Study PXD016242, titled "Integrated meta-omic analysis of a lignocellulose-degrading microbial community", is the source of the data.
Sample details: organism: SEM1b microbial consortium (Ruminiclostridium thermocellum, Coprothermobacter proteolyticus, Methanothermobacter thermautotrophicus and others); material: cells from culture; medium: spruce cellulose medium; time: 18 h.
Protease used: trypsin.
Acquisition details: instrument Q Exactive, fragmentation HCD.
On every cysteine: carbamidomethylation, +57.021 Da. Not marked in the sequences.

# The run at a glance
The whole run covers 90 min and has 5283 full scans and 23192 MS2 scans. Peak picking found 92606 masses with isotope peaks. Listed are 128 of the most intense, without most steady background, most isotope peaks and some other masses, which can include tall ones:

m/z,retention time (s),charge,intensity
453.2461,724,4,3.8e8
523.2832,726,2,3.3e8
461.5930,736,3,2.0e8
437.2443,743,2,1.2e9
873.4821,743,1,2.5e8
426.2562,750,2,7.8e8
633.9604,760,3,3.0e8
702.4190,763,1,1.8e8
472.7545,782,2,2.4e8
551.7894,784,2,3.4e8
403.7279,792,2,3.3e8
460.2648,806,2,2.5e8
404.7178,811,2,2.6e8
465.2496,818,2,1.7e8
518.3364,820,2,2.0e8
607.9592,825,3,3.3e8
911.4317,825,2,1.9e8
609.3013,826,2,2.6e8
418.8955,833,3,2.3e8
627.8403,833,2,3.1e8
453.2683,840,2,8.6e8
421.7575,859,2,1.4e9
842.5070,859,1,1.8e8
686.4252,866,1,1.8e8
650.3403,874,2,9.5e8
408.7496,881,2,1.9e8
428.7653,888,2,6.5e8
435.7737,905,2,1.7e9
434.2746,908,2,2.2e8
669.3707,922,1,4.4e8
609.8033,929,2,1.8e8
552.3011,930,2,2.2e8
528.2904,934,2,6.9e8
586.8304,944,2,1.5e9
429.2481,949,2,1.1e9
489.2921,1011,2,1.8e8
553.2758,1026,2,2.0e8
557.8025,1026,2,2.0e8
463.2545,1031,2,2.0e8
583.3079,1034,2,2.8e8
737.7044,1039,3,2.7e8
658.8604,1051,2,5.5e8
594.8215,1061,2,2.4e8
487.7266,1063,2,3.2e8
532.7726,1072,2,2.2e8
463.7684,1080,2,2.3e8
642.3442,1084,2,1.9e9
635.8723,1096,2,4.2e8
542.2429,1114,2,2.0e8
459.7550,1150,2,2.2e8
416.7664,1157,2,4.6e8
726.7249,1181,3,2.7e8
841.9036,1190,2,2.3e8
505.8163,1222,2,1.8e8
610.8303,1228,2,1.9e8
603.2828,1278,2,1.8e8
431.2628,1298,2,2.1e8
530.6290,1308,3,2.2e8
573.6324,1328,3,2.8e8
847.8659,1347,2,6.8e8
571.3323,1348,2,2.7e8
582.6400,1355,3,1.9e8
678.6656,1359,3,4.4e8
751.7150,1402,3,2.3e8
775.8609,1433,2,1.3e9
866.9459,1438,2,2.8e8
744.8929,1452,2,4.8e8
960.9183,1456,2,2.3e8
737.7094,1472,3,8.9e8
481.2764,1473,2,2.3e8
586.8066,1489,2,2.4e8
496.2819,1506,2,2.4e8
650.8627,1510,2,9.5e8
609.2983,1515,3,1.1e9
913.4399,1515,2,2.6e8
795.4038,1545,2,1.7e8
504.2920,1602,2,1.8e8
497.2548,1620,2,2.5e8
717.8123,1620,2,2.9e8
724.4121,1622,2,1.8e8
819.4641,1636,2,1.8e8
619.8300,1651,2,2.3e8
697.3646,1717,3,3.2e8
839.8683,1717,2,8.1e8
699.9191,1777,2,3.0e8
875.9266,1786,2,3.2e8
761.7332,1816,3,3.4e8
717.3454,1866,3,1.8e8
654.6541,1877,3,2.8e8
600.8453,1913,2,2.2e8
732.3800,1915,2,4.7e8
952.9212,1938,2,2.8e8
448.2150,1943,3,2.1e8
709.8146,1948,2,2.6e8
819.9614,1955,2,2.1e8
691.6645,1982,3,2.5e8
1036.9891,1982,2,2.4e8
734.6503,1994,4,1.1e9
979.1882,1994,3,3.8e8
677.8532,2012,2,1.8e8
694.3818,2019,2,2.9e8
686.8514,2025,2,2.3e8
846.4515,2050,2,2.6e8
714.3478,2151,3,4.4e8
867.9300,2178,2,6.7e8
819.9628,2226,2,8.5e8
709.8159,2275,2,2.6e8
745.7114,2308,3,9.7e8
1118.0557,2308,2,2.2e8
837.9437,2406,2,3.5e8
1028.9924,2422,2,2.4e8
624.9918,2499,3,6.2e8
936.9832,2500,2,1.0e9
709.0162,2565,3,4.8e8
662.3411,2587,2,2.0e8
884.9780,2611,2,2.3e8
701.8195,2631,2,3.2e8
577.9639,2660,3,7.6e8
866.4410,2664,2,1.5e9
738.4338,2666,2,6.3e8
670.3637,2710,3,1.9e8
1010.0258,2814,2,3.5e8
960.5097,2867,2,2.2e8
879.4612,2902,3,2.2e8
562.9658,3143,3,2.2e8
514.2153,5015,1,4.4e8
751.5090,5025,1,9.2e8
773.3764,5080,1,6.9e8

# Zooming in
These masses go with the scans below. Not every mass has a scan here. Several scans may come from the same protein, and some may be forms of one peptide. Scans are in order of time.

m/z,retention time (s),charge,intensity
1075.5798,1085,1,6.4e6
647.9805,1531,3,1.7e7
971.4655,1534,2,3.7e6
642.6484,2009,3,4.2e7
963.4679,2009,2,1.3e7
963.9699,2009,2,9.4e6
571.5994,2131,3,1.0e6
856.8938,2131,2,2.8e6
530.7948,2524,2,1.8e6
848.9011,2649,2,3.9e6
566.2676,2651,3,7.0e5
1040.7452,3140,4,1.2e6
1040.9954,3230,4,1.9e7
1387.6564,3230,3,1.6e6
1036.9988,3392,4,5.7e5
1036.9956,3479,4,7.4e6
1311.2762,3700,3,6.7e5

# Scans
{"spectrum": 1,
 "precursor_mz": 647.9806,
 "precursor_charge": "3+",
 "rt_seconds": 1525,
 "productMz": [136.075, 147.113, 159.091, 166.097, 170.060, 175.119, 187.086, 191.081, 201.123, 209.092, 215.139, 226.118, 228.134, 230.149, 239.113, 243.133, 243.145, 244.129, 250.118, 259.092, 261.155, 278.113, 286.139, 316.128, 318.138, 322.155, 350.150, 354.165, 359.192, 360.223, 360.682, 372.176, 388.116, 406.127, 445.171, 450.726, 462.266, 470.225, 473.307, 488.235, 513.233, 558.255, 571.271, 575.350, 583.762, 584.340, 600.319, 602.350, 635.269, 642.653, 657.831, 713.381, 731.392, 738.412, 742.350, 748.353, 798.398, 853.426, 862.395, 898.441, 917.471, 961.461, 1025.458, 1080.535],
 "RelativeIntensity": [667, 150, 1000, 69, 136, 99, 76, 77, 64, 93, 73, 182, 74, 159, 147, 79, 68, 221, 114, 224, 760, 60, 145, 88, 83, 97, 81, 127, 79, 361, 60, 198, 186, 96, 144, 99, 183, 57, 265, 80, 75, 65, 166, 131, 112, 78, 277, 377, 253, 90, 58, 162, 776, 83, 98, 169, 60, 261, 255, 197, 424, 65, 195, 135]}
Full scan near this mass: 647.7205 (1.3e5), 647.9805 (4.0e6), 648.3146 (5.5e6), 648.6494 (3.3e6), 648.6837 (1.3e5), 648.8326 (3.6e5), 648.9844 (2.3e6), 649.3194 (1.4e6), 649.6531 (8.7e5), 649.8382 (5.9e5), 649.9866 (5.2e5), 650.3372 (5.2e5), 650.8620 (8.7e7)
Putative peptide: TKEEM[Oxidation]INYWEELVNK (confident)
From: Enolase (eno, A3DBQ5, Acetivibrio thermocellus)
Peak assignments: 136.075 [Imm-Y]; 147.113 [y1]; 159.091 [Imm-W]; 215.139 [internal EL-CO]; 228.134 [internal IN]; 230.149 [b2]; 243.133 [internal EL]; 243.145 [y2-H2O]; 244.129 [y2-NH3]; 250.118 [internal NY-CO]; 259.092 [internal EE]; 261.155 [y2]; 278.113 [internal NY]; 316.128 [internal WE]; 318.138 [b5^2+]; 322.155 [internal YW-CO]; 350.150 [internal YW]; 354.165 [internal EEL-H2O]; 359.192 [b3]; 360.223 [y3]; 372.176 [internal EEL]; 388.116 [internal EEM[Oxidation]-H2O]; 406.127 [internal EEM[Oxidation]]; 445.171 [internal WEE]; 450.726 [y7-NH3^2+]; 470.225 [b4-H2O]; 473.307 [y4]; 488.235 [b4]; 513.233 [b8^2+]; 558.255 [internal WEEL]; 571.271 [b5-CH4SO]; 584.340 [y5-H2O]; 602.350 [y5]; 635.269 [b5]; 713.381 [y6-H2O]; 731.392 [y6]; 748.353 [b6]; 798.398 [b7-CH4SO]; 862.395 [b7]; 917.471 [y7]; 961.461 [b8-CH4SO]; 1025.458 [b8]; 1080.535 [y8]

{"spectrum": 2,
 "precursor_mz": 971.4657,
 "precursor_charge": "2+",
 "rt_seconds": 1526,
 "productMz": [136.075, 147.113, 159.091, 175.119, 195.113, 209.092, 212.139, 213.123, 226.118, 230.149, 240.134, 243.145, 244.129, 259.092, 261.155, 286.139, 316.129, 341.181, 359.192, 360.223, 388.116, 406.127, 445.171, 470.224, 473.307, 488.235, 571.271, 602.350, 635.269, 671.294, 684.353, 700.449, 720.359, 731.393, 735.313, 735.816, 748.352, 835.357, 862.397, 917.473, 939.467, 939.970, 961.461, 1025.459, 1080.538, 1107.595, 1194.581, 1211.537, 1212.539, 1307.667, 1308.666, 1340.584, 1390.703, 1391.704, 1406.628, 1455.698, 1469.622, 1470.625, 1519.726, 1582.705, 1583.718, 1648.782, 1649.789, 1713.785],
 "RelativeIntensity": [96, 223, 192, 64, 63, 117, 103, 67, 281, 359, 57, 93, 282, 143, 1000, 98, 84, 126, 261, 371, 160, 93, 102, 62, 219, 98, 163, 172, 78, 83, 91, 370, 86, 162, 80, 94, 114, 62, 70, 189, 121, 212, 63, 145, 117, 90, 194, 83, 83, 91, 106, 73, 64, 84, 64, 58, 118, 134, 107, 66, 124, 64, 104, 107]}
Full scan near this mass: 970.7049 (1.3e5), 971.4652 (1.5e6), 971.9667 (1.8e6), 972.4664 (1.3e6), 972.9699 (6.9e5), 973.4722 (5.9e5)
Same neutral mass as scan 1, at another charge and at about the same time. Recurring here: that scan's y1, y2, y3, y4, y5, y6, y7 and y8.
Putative peptide: TKEEM[Oxidation]INYWEELVNK (confident)
From: Enolase (eno, A3DBQ5, Acetivibrio thermocellus)
Peak assignments: 136.075 [Imm-Y]; 147.113 [y1]; 159.091 [Imm-W]; 212.139 [b2-H2O]; 213.123 [b2-NH3]; 230.149 [b2]; 243.145 [y2-H2O]; 244.129 [y2-NH3]; 259.092 [internal EE]; 261.155 [y2]; 316.129 [internal WE]; 341.181 [b3-H2O]; 359.192 [b3]; 360.223 [y3]; 388.116 [internal EEM[Oxidation]-H2O]; 406.127 [internal EEM[Oxidation]]; 445.171 [internal WEE]; 470.224 [b4-H2O]; 473.307 [y4]; 488.235 [b4]; 571.271 [b5-CH4SO]; 602.350 [y5]; 635.269 [b5]; 684.353 [b6-CH4SO]; 720.359 [a6]; 731.393 [y6]; 735.313 [b11^2+]; 735.816 [b11^2+ 13C]; 748.352 [b6]; 862.397 [b7]; 917.473 [y7]; 939.467 [precursor-CH4SO^2+]; 939.970 [precursor-CH4SO^2+ 13C]; 961.461 [b8-CH4SO]; 1025.459 [b8]; 1080.538 [y8]; 1194.581 [y9]; 1211.537 [b9]; 1212.539 [b9 13C]; 1307.667 [y10]; 1308.666 [y10 13C]; 1340.584 [b10]; 1390.703 [y11-CH4SO]; 1391.704 [y11-CH4SO 13C]; 1469.622 [b11]; 1470.625 [b11 13C]; 1582.705 [b12]; 1583.718 [b12 13C]; 1648.782 [y13-CH4SO]; 1649.789 [y13-CH4SO 13C]

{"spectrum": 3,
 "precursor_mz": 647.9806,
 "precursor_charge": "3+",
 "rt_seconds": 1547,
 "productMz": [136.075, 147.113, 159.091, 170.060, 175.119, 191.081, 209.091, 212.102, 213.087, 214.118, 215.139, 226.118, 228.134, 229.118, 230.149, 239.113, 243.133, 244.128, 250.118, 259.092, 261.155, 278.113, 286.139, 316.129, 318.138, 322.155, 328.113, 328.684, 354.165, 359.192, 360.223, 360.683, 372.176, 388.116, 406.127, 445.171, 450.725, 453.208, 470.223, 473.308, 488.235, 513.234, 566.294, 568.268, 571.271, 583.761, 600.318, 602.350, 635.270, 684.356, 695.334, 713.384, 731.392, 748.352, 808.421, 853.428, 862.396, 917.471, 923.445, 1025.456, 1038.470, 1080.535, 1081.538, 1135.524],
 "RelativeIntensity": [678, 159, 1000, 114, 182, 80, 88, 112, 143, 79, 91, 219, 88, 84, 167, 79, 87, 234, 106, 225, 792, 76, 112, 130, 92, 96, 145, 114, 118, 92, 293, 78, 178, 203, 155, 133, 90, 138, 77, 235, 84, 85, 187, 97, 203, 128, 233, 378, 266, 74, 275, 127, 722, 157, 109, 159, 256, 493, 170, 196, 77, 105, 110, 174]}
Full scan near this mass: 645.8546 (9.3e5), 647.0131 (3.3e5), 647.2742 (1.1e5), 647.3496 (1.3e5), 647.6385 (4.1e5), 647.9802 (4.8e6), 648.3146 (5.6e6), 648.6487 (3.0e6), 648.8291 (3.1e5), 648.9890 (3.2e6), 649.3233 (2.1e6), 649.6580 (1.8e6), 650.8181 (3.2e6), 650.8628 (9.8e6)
The same precursor as scan 1 and at about the same time. Shared peaks include scan 1's y1, y2, y3, y4, y5, y6, y7 and y8.
Putative peptide: TKEEM[Oxidation]INYWEELVNK (confident)
From: Enolase (eno, A3DBQ5, Acetivibrio thermocellus)
Peak assignments: 136.075 [Imm-Y]; 147.113 [y1]; 159.091 [Imm-W]; 214.118 [internal VN]; 215.139 [internal EL-CO]; 228.134 [internal IN]; 230.149 [b2]; 243.133 [internal EL]; 244.128 [y2-NH3]; 250.118 [internal NY-CO]; 259.092 [internal EE]; 261.155 [y2]; 278.113 [internal NY]; 316.129 [internal WE]; 318.138 [b5^2+]; 354.165 [internal EEL-H2O]; 359.192 [b3]; 360.223 [y3]; 372.176 [internal EEL]; 388.116 [internal EEM[Oxidation]-H2O]; 406.127 [internal EEM[Oxidation]]; 445.171 [internal WEE]; 450.725 [y7-NH3^2+]; 470.223 [b4-H2O]; 473.308 [y4]; 488.235 [b4]; 513.234 [b8^2+]; 571.271 [b5-CH4SO]; 602.350 [y5]; 635.270 [b5]; 684.356 [b6-CH4SO]; 713.384 [y6-H2O]; 731.392 [y6]; 748.352 [b6]; 862.396 [b7]; 917.471 [y7]; 1025.456 [b8]; 1080.535 [y8]; 1081.538 [y8 13C]

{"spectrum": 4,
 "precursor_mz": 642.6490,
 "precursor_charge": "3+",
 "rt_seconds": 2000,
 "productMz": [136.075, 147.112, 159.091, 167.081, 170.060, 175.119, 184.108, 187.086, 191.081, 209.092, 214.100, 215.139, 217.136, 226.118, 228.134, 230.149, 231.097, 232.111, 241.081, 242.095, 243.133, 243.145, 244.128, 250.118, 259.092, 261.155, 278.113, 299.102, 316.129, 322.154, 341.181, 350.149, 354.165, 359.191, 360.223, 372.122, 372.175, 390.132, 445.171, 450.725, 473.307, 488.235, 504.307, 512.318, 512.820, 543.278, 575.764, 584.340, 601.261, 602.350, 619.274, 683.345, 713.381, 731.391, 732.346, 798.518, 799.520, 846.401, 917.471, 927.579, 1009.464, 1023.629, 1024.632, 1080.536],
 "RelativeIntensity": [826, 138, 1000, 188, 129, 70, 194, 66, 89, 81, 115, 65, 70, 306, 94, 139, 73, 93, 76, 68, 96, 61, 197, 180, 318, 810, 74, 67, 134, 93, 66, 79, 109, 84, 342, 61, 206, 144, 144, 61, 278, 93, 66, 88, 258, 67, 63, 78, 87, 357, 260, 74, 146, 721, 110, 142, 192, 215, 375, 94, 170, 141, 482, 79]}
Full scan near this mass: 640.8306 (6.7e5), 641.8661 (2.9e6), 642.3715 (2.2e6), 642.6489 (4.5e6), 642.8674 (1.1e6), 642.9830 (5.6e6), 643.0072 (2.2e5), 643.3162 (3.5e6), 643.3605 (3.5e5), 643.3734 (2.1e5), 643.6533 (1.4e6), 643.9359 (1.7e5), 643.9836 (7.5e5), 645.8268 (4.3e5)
Relative to scan 2, this peptide measures about 15.99 Da lighter. The peaks in common include that scan's y1, y2, y3, y4, y5, y6, y7 and y8. Shifted by that mass: scan 2's b5 to 619.274, b7 to 846.401, b8 to 1009.464.
Putative peptide: TKEEMINYWEELVNK (confident)
From: Enolase (eno, A3DBQ5, Acetivibrio thermocellus)
Peak assignments: 136.075 [Imm-Y]; 147.112 [y1]; 159.091 [Imm-W]; 215.139 [internal EL-CO]; 228.134 [internal IN]; 230.149 [b2]; 231.097 [internal EE-CO]; 241.081 [internal EE-H2O]; 243.133 [internal EL]; 243.145 [y2-H2O]; 244.128 [y2-NH3]; 250.118 [internal NY-CO]; 259.092 [internal EE]; 261.155 [y2]; 278.113 [internal NY]; 316.129 [internal WE]; 322.154 [internal YW-CO]; 341.181 [b3-H2O]; 350.149 [internal YW]; 354.165 [internal EEL-H2O]; 359.191 [b3]; 360.223 [y3]; 372.122 [internal EEM-H2O]; 372.175 [internal EEL]; 390.132 [internal EEM]; 445.171 [internal WEE]; 450.725 [y7-NH3^2+]; 473.307 [y4]; 488.235 [b4]; 584.340 [y5-H2O]; 601.261 [b5-H2O]; 602.350 [y5]; 619.274 [b5]; 713.381 [y6-H2O]; 731.391 [y6]; 846.401 [b7]; 917.471 [y7]; 1009.464 [b8]; 1080.536 [y8]

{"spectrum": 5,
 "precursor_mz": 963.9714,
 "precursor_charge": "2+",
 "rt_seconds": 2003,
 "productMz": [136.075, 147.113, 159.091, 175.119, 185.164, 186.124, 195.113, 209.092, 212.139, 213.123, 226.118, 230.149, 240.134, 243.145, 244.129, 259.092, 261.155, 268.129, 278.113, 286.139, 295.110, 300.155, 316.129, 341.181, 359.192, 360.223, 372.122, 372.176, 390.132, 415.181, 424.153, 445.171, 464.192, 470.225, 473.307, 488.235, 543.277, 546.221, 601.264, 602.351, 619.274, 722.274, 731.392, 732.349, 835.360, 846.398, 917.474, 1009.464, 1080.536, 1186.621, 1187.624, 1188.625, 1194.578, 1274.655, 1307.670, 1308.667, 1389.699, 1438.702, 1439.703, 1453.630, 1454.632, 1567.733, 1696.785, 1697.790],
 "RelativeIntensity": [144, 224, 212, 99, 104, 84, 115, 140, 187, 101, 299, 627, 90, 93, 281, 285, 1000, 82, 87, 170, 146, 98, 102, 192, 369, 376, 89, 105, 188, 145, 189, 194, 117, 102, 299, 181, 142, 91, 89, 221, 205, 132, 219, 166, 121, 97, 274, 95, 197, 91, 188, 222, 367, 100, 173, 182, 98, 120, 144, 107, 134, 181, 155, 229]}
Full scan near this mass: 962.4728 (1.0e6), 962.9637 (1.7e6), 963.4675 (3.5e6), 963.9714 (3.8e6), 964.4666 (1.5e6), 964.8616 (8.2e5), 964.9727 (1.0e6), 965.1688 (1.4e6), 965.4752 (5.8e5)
Putative peptide: TKEEMINYWEELVNK isolated at M+1 (confident)
From: Enolase (eno, A3DBQ5, Acetivibrio thermocellus)
Peak assignments: 136.075 [Imm-Y]; 147.113 [y1]; 159.091 [Imm-W]; 212.139 [b2-H2O]; 213.123 [b2-NH3]; 230.149 [b2]; 243.145 [y2-H2O]; 244.129 [y2-NH3]; 259.092 [internal EE]; 261.155 [y2]; 278.113 [internal NY]; 316.129 [internal WE]; 341.181 [b3-H2O]; 359.192 [b3]; 360.223 [y3]; 372.122 [internal EEM-H2O]; 372.176 [internal EEL]; 390.132 [internal EEM]; 445.171 [internal WEE]; 464.192 [internal NYW]; 470.225 [b4-H2O]; 473.307 [y4]; 488.235 [b4]; 601.264 [b5-H2O]; 602.351 [y5]; 619.274 [b5]; 731.392 [y6]; 846.398 [b7]; 917.474 [y7]; 1009.464 [b8]; 1080.536 [y8]; 1194.578 [y9]; 1307.670 [y10]; 1308.667 [y10 13C]; 1438.702 [y11]; 1439.703 [y11 13C]; 1453.630 [b11]; 1454.632 [b11 13C]; 1567.733 [y12]; 1696.785 [y13]; 1697.790 [y13 13C]

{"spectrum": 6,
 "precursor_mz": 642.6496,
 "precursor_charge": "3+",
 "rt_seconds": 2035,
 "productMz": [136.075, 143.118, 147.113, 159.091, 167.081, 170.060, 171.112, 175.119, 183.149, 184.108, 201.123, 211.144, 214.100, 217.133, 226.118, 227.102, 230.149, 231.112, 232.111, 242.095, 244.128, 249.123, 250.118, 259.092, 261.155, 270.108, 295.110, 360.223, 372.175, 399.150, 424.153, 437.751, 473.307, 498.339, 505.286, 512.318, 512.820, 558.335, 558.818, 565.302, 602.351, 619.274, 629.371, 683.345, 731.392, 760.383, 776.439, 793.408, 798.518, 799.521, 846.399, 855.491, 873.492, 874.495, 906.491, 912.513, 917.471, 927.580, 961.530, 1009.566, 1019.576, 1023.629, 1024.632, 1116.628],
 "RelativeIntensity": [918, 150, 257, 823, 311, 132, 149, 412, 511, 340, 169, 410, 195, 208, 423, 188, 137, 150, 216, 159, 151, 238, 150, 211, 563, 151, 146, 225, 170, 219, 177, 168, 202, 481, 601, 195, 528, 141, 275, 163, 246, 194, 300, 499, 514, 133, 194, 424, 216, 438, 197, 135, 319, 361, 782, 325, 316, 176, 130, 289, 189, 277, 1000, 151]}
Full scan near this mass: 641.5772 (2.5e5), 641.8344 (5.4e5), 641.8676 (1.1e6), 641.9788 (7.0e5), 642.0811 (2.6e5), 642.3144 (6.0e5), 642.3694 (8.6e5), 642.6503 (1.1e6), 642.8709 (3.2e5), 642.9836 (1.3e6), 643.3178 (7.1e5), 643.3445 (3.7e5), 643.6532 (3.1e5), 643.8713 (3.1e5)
The same precursor as scan 4. The peaks in common include that scan's b7, y1, y2, y3, y4, y5, y6 and y7.
Putative peptide: TKEEMINYWEELVNK (confident)
From: Enolase (eno, A3DBQ5, Acetivibrio thermocellus)
Peak assignments: 136.075 [Imm-Y]; 147.113 [y1]; 159.091 [Imm-W]; 230.149 [b2]; 244.128 [y2-NH3]; 261.155 [y2]; 360.223 [y3]; 372.175 [internal EEL]; 473.307 [y4]; 602.351 [y5]; 619.274 [b5]; 731.392 [y6]; 846.399 [b7]; 917.471 [y7]

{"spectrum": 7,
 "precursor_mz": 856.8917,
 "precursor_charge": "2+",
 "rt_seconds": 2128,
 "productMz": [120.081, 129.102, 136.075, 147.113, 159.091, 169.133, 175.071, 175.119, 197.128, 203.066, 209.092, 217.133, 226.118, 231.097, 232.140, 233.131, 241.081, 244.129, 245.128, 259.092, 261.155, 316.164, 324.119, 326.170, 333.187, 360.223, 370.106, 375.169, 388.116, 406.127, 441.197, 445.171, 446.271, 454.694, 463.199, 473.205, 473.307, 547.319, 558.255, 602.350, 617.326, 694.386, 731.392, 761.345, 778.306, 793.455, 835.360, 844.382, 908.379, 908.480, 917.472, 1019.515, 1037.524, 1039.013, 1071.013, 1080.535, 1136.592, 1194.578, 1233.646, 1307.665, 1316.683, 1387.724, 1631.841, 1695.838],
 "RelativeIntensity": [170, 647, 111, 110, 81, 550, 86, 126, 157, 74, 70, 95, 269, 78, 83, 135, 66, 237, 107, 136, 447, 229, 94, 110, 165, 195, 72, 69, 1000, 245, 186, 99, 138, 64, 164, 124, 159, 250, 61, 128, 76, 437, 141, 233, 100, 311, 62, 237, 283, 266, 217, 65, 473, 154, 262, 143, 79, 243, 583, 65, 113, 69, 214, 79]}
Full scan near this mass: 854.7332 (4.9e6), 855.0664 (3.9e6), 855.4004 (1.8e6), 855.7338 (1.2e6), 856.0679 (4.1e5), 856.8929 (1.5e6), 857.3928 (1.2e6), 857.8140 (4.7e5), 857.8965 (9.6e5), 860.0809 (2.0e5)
Compared with scan 2, this peptide measures about 229.15 Da lighter. Shared peaks include scan 2's y3, y4, y5, y6, y7, y8, y9 and y10. Moved by the same mass: that scan's b4 to 259.092 (b2 here), b5 to 406.127 (b3 here).
Putative peptide: EEM[Oxidation]INYWEELVNK (confident)
From: Enolase (eno, A3DBQ5, Acetivibrio thermocellus)
Peak assignments: 129.102 [y1-H2O]; 136.075 [Imm-Y]; 147.113 [y1]; 159.091 [Imm-W]; 231.097 [a2]; 241.081 [b2-H2O]; 244.129 [y2-NH3]; 259.092 [b2]; 261.155 [y2]; 360.223 [y3]; 375.169 [internal M[Oxidation]IN]; 388.116 [b3-H2O]; 406.127 [b3]; 445.171 [internal WEE]; 473.307 [y4]; 558.255 [internal WEEL]; 602.350 [y5]; 731.392 [y6]; 778.306 [b6-H2O]; 917.472 [y7]; 1080.535 [y8]; 1194.578 [y9]; 1307.665 [y10]

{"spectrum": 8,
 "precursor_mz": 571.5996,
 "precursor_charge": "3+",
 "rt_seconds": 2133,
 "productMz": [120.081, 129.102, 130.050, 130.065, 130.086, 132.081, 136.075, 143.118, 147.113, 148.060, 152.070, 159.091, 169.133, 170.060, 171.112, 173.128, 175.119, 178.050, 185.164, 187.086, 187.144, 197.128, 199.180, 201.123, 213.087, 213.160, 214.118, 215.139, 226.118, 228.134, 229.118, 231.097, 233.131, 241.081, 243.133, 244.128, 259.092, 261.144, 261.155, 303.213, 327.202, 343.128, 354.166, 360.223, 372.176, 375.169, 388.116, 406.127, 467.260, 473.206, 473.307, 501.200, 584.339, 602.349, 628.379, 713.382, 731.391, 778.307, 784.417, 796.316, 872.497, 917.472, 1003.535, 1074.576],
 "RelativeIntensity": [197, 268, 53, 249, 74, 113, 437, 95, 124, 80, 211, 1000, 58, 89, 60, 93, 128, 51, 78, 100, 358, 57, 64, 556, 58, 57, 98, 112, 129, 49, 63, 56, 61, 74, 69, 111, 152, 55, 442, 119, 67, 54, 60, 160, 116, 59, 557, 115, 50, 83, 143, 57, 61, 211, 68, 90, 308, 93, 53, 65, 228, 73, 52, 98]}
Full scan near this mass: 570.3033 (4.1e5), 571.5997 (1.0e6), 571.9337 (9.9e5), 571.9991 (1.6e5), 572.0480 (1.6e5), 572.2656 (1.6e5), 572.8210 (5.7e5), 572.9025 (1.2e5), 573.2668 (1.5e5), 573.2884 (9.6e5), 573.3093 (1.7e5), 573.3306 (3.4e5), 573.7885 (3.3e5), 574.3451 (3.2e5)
The same neutral mass as scan 7, at another charge and at about the same time. The peaks in common include that scan's b3, y1, y2, y3, y4, y5, y6 and y7.
Putative peptide: EEM[Oxidation]INYWEELVNK (confident)
From: Enolase (eno, A3DBQ5, Acetivibrio thermocellus)
Peak assignments: 129.102 [y1-H2O]; 130.086 [y1-NH3]; 136.075 [Imm-Y]; 147.113 [y1]; 159.091 [Imm-W]; 185.164 [internal LV-CO]; 213.160 [internal LV]; 214.118 [internal VN]; 215.139 [internal EL-CO]; 228.134 [internal IN]; 231.097 [a2]; 241.081 [b2-H2O]; 243.133 [internal EL]; 244.128 [y2-NH3]; 259.092 [b2]; 261.155 [y2]; 327.202 [internal LVN]; 354.166 [internal EEL-H2O]; 360.223 [y3]; 372.176 [internal EEL]; 375.169 [internal M[Oxidation]IN]; 388.116 [b3-H2O]; 406.127 [b3]; 473.307 [y4]; 501.200 [b4-H2O]; 584.339 [y5-H2O]; 602.349 [y5]; 713.382 [y6-H2O]; 731.391 [y6]; 778.307 [b6-H2O]; 796.316 [b6]; 917.472 [y7]

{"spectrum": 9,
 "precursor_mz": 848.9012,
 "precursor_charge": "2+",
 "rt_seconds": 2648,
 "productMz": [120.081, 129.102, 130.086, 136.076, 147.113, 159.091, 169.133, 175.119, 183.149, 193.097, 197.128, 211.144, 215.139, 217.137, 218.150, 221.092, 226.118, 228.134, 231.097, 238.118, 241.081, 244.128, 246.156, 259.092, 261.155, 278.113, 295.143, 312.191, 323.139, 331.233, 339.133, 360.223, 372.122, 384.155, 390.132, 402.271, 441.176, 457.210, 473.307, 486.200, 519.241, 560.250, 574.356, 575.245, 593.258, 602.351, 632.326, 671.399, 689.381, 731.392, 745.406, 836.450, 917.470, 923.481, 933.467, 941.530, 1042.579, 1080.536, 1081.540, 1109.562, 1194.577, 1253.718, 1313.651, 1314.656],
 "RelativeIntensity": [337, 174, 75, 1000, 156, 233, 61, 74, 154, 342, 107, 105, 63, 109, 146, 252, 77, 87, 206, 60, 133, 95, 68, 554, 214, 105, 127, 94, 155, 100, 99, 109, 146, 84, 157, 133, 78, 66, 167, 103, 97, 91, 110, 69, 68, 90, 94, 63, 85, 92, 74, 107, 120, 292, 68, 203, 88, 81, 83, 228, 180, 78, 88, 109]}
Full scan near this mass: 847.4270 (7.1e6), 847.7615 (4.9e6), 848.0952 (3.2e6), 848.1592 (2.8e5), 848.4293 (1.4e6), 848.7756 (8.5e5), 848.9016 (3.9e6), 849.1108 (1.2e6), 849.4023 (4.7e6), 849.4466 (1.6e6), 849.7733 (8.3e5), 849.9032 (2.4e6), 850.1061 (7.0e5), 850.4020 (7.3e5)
Compared with scan 7, the neutral mass is about 15.98 Da lighter. The peaks in common include that scan's y2, y3, y4, y5, y6, y7, y8 and y9.
Putative peptide: EEMINYWEELVNK (confident)
From: Enolase (eno, A3DBQ5, Acetivibrio thermocellus)
Peak assignments: 129.102 [y1-H2O]; 130.086 [y1-NH3]; 136.076 [Imm-Y]; 147.113 [y1]; 159.091 [Imm-W]; 228.134 [internal IN]; 231.097 [a2]; 241.081 [b2-H2O]; 244.128 [y2-NH3]; 259.092 [b2]; 261.155 [y2]; 278.113 [internal NY]; 360.223 [y3]; 372.122 [b3-H2O]; 390.132 [b3]; 473.307 [y4]; 602.351 [y5]; 731.392 [y6]; 917.470 [y7]; 1080.536 [y8]; 1081.540 [y8 13C]; 1194.577 [y9]

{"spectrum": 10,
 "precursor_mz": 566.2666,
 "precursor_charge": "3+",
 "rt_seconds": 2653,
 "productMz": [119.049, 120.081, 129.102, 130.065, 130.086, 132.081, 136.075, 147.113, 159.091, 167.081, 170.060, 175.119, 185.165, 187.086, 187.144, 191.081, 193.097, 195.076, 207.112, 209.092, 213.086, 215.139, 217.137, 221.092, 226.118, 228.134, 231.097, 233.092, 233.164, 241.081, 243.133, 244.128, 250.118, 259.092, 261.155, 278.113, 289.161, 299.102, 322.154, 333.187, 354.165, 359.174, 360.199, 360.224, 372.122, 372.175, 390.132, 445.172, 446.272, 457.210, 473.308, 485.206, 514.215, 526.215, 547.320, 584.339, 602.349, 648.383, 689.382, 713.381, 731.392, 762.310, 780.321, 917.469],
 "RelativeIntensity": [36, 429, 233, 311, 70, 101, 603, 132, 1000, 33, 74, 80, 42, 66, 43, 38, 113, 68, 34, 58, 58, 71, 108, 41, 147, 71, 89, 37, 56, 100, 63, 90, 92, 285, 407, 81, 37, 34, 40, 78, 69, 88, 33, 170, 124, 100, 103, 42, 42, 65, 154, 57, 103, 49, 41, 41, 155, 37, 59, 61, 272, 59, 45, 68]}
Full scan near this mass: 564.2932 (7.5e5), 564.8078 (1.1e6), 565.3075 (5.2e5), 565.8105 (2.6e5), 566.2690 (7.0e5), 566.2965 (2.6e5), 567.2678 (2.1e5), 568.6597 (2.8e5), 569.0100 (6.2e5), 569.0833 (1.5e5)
The same neutral mass as scan 9, at another charge and at about the same time. Recurring here: that scan's b3, y1, y2, y3, y4, y5, y6 and y7.
Putative peptide: EEMINYWEELVNK (confident)
From: Enolase (eno, A3DBQ5, Acetivibrio thermocellus)
Peak assignments: 129.102 [y1-H2O]; 130.086 [y1-NH3]; 136.075 [Imm-Y]; 147.113 [y1]; 159.091 [Imm-W]; 215.139 [internal EL-CO]; 228.134 [internal IN]; 231.097 [a2]; 241.081 [b2-H2O]; 243.133 [internal EL]; 244.128 [y2-NH3]; 250.118 [internal NY-CO]; 259.092 [b2]; 261.155 [y2]; 278.113 [internal NY]; 354.165 [internal EEL-H2O]; 359.174 [internal MIN]; 360.224 [y3]; 372.122 [b3-H2O]; 372.175 [internal EEL]; 390.132 [b3]; 445.172 [internal WEE]; 473.308 [y4]; 485.206 [b4-H2O]; 584.339 [y5-H2O]; 602.349 [y5]; 713.381 [y6-H2O]; 731.392 [y6]; 762.310 [b6-H2O]; 780.321 [b6]; 917.469 [y7]

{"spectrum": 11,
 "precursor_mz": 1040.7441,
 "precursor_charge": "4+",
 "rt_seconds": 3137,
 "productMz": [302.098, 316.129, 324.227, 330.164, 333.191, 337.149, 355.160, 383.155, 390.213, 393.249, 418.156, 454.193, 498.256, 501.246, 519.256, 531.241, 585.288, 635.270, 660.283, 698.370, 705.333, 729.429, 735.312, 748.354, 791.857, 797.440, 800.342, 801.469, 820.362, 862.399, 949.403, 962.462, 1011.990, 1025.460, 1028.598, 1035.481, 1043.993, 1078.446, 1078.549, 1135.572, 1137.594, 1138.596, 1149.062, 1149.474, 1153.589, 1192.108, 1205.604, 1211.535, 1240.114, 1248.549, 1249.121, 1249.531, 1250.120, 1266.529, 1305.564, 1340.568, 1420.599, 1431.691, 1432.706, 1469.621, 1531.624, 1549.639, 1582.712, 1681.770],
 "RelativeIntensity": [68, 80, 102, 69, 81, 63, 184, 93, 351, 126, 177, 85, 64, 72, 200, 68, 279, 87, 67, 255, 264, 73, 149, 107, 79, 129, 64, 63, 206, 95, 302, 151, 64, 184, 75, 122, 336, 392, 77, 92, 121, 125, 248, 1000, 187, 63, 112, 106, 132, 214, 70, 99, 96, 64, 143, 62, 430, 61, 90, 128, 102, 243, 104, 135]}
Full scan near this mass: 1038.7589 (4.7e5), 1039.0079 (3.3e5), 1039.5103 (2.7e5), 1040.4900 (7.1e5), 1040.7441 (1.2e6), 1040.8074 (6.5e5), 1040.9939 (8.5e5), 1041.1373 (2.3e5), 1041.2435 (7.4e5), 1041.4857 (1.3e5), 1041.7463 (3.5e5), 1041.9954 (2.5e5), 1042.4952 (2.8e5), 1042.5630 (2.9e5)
Putative peptide: TKEEM[Oxidation]INYWEELVNKYPIISLEDGVAEEDWEGWK isolated at M+1 (confident)
From: Enolase (eno, A3DBQ5, Acetivibrio thermocellus)
Peak assignments: 302.098 [internal EDG]; 316.129 [internal WE]; 324.227 [internal PII]; 330.164 [internal SLE]; 333.191 [y2]; 390.213 [y3]; 501.246 [y4-H2O]; 519.256 [y4]; 635.270 [b5]; 705.333 [y5]; 735.312 [b11^2+]; 748.354 [b6]; 791.857 [b12^2+]; 820.362 [y6]; 862.399 [b7]; 949.403 [y7]; 962.462 [b15^2+]; 1025.460 [b8]; 1035.481 [b16-NH3^2+]; 1043.993 [b16^2+]; 1078.446 [y8]; 1149.062 [b18^2+]; 1149.474 [y9]; 1205.604 [b19^2+]; 1211.535 [b9]; 1240.114 [b20-H2O^2+]; 1248.549 [y10]; 1249.121 [b20^2+]; 1305.564 [y11]; 1340.568 [b10]; 1420.599 [y12]; 1469.621 [b11]; 1531.624 [y13-H2O]; 1549.639 [y13]; 1582.712 [b12]; 1681.770 [b13]

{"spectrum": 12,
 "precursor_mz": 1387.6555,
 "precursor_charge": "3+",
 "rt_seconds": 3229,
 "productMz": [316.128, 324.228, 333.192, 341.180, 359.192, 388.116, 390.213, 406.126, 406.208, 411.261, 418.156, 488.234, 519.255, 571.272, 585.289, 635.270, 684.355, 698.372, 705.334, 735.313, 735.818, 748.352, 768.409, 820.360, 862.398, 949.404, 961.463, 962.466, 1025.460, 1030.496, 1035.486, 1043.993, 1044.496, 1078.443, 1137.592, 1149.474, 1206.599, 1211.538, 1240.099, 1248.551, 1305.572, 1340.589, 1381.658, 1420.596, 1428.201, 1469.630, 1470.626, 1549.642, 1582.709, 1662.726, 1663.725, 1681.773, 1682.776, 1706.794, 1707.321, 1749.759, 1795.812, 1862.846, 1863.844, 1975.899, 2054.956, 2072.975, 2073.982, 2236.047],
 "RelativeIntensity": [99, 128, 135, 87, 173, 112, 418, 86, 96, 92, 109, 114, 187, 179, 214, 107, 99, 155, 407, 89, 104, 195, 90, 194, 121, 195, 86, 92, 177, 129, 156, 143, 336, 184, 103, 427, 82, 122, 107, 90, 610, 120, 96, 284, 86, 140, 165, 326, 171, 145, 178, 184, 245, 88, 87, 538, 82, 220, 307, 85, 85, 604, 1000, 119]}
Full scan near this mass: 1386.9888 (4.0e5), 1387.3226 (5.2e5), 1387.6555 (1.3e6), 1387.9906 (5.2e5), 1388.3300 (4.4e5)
Putative peptide: TKEEM[Oxidation]INYWEELVNKYPIISLEDGVAEEDWEGWK isolated at M+2 (fairly confident) or TKEEM[Oxidation]INYWEELVN[Deamidated]KYPIISLEDGVAEEDWEGWK isolated at M+1 (doubtful)
The 1 Da shift has two readings: isotope or deamidation.
From: Enolase (eno, A3DBQ5, Acetivibrio thermocellus)
Peak assignments, assuming the first: 316.128 [internal WE]; 324.228 [internal PII]; 333.192 [y2]; 341.180 [b3-H2O]; 359.192 [b3]; 388.116 [internal EEM[Oxidation]-H2O]; 390.213 [y3]; 406.126 [internal EEM[Oxidation]]; 406.208 [internal NKY]; 411.261 [internal PIIS]; 488.234 [b4]; 519.255 [y4]; 571.272 [b5-CH4SO]; 635.270 [b5]; 684.355 [b6-CH4SO]; 705.334 [y5]; 735.313 [b11^2+]; 735.818 [b11^2+ 13C]; 748.352 [b6]; 820.360 [y6]; 862.398 [b7]; 949.404 [y7]; 961.463 [b8-CH4SO]; 962.466 [b15^2+]; 1025.460 [b8]; 1035.486 [b16-NH3^2+]; 1043.993 [b16^2+]; 1044.496 [b16^2+ 13C]; 1078.443 [y8]; 1149.474 [y9]; 1211.538 [b9]; 1248.551 [y10]; 1305.572 [y11]; 1340.589 [b10]; 1420.596 [y12]; 1469.630 [b11]; 1470.626 [b11 13C]; 1549.642 [y13]; 1582.709 [b12]; 1662.726 [y14]; 1663.725 [y14 13C]; 1681.773 [b13]; 1682.776 [b13 13C]; 1749.759 [y15]; 1795.812 [b14]; 1862.846 [y16]; 1863.844 [y16 13C]; 2054.956 [y18-H2O]; 2072.975 [y18]; 2073.982 [y18 13C]; 2236.047 [y19]

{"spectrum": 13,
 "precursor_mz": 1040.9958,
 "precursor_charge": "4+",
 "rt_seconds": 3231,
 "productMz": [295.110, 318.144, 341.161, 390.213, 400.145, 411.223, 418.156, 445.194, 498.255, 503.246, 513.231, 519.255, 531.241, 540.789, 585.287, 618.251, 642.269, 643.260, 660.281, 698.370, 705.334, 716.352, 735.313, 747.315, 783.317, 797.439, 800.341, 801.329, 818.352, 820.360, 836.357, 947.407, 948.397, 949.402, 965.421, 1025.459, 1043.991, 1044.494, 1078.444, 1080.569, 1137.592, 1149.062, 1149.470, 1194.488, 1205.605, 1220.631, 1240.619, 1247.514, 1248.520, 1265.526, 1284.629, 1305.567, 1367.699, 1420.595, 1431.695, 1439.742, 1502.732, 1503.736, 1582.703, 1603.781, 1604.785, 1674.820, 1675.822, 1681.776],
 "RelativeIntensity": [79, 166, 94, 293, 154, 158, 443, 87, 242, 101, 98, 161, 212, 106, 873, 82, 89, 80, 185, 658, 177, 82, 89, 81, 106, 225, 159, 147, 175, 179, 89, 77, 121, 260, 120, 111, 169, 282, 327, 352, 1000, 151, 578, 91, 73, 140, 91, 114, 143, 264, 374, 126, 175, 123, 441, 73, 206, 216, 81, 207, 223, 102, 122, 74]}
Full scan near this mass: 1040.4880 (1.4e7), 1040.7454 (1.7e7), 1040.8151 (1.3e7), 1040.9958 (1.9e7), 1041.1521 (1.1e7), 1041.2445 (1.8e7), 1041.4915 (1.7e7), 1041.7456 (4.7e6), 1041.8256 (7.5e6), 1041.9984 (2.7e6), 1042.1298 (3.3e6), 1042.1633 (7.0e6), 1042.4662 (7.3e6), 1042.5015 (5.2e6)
Putative peptide: TKEEM[Oxidation]INYWEELVNKYPIISLEDGVAEEDWEGWK isolated at M+2 (confident)
From: Enolase (eno, A3DBQ5, Acetivibrio thermocellus)
Peak assignments: 390.213 [y3]; 445.194 [internal SLED]; 513.231 [b8^2+]; 519.255 [y4]; 705.334 [y5]; 735.313 [b11^2+]; 820.360 [y6]; 949.402 [y7]; 1025.459 [b8]; 1043.991 [b16^2+]; 1044.494 [b16^2+ 13C]; 1078.444 [y8]; 1149.062 [b18^2+]; 1205.605 [b19^2+]; 1305.567 [y11]; 1420.595 [y12]; 1582.703 [b12]; 1681.776 [b13]

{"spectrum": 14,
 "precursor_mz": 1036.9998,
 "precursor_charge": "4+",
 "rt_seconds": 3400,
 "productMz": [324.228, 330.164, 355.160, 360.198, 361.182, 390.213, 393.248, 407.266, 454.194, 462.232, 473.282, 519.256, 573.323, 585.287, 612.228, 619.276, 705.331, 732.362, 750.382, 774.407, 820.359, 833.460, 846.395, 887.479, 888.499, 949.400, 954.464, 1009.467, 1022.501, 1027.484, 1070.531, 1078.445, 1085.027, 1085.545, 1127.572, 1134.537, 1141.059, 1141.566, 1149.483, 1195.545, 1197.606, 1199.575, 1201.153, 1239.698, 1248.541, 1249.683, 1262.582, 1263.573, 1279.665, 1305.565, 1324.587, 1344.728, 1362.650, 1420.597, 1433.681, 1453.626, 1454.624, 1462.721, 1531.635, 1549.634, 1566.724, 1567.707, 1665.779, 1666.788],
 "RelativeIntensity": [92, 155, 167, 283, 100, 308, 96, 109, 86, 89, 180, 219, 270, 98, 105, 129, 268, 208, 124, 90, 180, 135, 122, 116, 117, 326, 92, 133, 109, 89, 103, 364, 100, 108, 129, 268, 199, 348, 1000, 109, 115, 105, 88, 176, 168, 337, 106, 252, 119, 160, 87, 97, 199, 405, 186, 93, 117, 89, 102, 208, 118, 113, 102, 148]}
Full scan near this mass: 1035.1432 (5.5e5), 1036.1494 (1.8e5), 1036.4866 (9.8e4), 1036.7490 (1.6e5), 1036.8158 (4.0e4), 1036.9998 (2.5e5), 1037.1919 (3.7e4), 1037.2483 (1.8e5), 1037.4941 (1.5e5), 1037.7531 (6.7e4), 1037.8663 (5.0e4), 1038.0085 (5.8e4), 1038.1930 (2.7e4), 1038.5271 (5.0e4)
Putative peptide: TKEEMINYWEELVNKYPIISLEDGVAEEDWEGWK isolated at M+2 (confident)
From: Enolase (eno, A3DBQ5, Acetivibrio thermocellus)
Peak assignments: 324.228 [internal PII]; 330.164 [internal SLE]; 390.213 [y3]; 519.256 [y4]; 619.276 [b5]; 705.331 [y5]; 732.362 [b6]; 820.359 [y6]; 846.395 [b7]; 949.400 [y7]; 954.464 [b15^2+]; 1009.467 [b8]; 1022.501 [b26^3+]; 1027.484 [b16-NH3^2+]; 1078.445 [y8]; 1141.059 [b18^2+]; 1141.566 [b18^2+ 13C]; 1149.483 [y9]; 1195.545 [b9]; 1197.606 [b19^2+]; 1248.541 [y10]; 1305.565 [y11]; 1324.587 [b10]; 1420.597 [y12]; 1453.626 [b11]; 1454.624 [b11 13C]; 1531.635 [y13-H2O]; 1549.634 [y13]; 1566.724 [b12]; 1665.779 [b13]; 1666.788 [b13 13C]

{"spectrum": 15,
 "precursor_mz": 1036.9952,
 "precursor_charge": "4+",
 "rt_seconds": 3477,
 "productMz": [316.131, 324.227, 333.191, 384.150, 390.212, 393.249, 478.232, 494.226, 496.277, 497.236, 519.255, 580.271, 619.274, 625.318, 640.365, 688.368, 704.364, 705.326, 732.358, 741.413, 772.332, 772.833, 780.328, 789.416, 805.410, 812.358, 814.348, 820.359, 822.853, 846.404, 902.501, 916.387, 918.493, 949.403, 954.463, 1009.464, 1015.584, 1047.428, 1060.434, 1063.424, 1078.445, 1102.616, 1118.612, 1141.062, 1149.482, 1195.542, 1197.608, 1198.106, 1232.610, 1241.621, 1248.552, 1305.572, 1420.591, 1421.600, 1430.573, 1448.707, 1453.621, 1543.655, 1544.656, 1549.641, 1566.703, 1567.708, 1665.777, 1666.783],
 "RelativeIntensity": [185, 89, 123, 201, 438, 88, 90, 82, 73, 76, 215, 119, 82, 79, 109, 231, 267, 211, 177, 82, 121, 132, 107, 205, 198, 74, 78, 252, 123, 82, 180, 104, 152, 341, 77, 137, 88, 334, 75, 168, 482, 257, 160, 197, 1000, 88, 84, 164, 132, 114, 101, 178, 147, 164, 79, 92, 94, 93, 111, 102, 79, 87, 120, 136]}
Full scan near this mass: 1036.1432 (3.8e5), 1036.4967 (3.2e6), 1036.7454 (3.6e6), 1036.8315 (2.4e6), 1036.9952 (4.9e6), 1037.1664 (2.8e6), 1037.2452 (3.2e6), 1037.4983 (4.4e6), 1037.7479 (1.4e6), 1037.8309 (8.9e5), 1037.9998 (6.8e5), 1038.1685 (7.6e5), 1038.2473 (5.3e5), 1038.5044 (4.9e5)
Putative peptide: TKEEMINYWEELVNKYPIISLEDGVAEEDWEGWK isolated at M+2 (confident)
From: Enolase (eno, A3DBQ5, Acetivibrio thermocellus)
Peak assignments: 316.131 [internal WE]; 324.227 [internal PII]; 333.191 [y2]; 390.212 [y3]; 519.255 [y4]; 619.274 [b5]; 704.364 [a6]; 732.358 [b6]; 820.359 [y6]; 822.853 [y14-H2O^2+]; 846.404 [b7]; 949.403 [y7]; 954.463 [b15^2+]; 1009.464 [b8]; 1060.434 [y8-H2O]; 1078.445 [y8]; 1141.062 [b18^2+]; 1149.482 [y9]; 1195.542 [b9]; 1197.608 [b19^2+]; 1198.106 [b19^2+ 13C]; 1232.610 [b20-NH3^2+]; 1248.552 [y10]; 1305.572 [y11]; 1420.591 [y12]; 1421.600 [y12 13C]; 1453.621 [b11]; 1549.641 [y13]; 1566.703 [b12]; 1567.708 [b12 13C]; 1665.777 [b13]; 1666.783 [b13 13C]

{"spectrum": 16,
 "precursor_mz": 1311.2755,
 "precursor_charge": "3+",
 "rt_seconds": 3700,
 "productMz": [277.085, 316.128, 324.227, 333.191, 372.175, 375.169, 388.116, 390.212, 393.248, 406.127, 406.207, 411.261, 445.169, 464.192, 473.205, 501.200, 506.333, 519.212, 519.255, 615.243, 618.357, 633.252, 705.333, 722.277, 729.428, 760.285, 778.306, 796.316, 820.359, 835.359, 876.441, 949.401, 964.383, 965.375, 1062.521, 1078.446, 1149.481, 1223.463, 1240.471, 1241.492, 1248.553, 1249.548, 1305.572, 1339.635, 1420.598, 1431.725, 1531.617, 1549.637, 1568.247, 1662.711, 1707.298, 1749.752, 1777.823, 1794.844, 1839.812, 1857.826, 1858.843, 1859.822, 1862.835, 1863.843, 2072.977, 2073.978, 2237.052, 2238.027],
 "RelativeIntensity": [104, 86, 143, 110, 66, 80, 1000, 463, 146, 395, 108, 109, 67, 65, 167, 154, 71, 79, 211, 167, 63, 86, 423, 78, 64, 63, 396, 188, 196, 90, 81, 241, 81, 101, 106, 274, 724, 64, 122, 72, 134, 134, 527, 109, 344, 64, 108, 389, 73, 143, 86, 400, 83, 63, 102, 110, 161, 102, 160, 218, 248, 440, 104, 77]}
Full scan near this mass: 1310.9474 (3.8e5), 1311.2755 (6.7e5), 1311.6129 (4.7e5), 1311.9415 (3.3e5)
Putative peptide: EEM[Oxidation]INYWEELVNKYPIISLEDGVAEEDWEGWK isolated at M+2 (fairly confident) or EEM[Oxidation]INYWEELVN[Deamidated]KYPIISLEDGVAEEDWEGWK isolated at M+1 (doubtful)
The 1 Da shift has two readings: isotope or deamidation.
From: Enolase (eno, A3DBQ5, Acetivibrio thermocellus)
Peak assignments, assuming the first: 277.085 [internal EM[Oxidation]]; 316.128 [internal WE]; 324.227 [internal PII]; 333.191 [y2]; 372.175 [internal EEL]; 375.169 [internal M[Oxidation]IN]; 388.116 [b3-H2O]; 390.212 [y3]; 406.127 [b3]; 406.207 [internal NKY]; 411.261 [internal PIIS]; 445.169 [internal WEE]; 464.192 [internal NYW]; 501.200 [b4-H2O]; 519.212 [b4]; 519.255 [y4]; 615.243 [b5-H2O]; 633.252 [b5]; 705.333 [y5]; 778.306 [b6-H2O]; 796.316 [b6]; 820.359 [y6]; 949.401 [y7]; 964.383 [b7-H2O]; 965.375 [b7-NH3]; 1078.446 [y8]; 1149.481 [y9]; 1223.463 [b9-NH3]; 1240.471 [b9]; 1248.553 [y10]; 1249.548 [y10 13C]; 1305.572 [y11]; 1420.598 [y12]; 1531.617 [y13-H2O]; 1549.637 [y13]; 1662.711 [y14]; 1749.752 [y15]; 1839.812 [b14-H2O]; 1857.826 [b14]; 1858.843 [b14 13C]; 1862.835 [y16]; 1863.843 [y16 13C]; 2072.977 [y18]; 2073.978 [y18 13C]

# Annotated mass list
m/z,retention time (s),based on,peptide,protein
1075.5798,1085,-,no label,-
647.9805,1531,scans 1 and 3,TKEEM[Oxidation]INYWEELVNK,eno
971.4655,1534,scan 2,TKEEM[Oxidation]INYWEELVNK,eno
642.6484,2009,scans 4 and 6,TKEEMINYWEELVNK,eno
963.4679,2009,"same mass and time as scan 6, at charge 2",TKEEMINYWEELVNK,eno
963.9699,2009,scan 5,TKEEMINYWEELVNK isolated at M+1,eno
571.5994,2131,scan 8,EEM[Oxidation]INYWEELVNK,eno
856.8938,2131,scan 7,EEM[Oxidation]INYWEELVNK,eno
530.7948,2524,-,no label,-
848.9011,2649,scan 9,EEMINYWEELVNK,eno
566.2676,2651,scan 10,EEMINYWEELVNK,eno
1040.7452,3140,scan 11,TKEEM[Oxidation]INYWEELVNKYPIISLEDGVAEEDWEGWK isolated at M+1,eno
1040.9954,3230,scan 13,TKEEM[Oxidation]INYWEELVNKYPIISLEDGVAEEDWEGWK isolated at M+2,eno
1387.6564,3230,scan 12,TKEEM[Oxidation]INYWEELVNKYPIISLEDGVAEEDWEGWK isolated at M+2,eno
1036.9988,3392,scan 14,TKEEMINYWEELVNKYPIISLEDGVAEEDWEGWK isolated at M+2,eno
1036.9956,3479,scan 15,TKEEMINYWEELVNKYPIISLEDGVAEEDWEGWK isolated at M+2,eno
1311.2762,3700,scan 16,EEM[Oxidation]INYWEELVNKYPIISLEDGVAEEDWEGWK isolated at M+2,eno

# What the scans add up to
- Scans 1, 2, 3, 4, 5, 6, 7, 8, 9, 10, 11, 12, 13, 14, 15 and 16: 4 peptides of Enolase (eno, A3DBQ5, Acetivibrio thermocellus). These scans cover residues 268-301 of its 433 residues.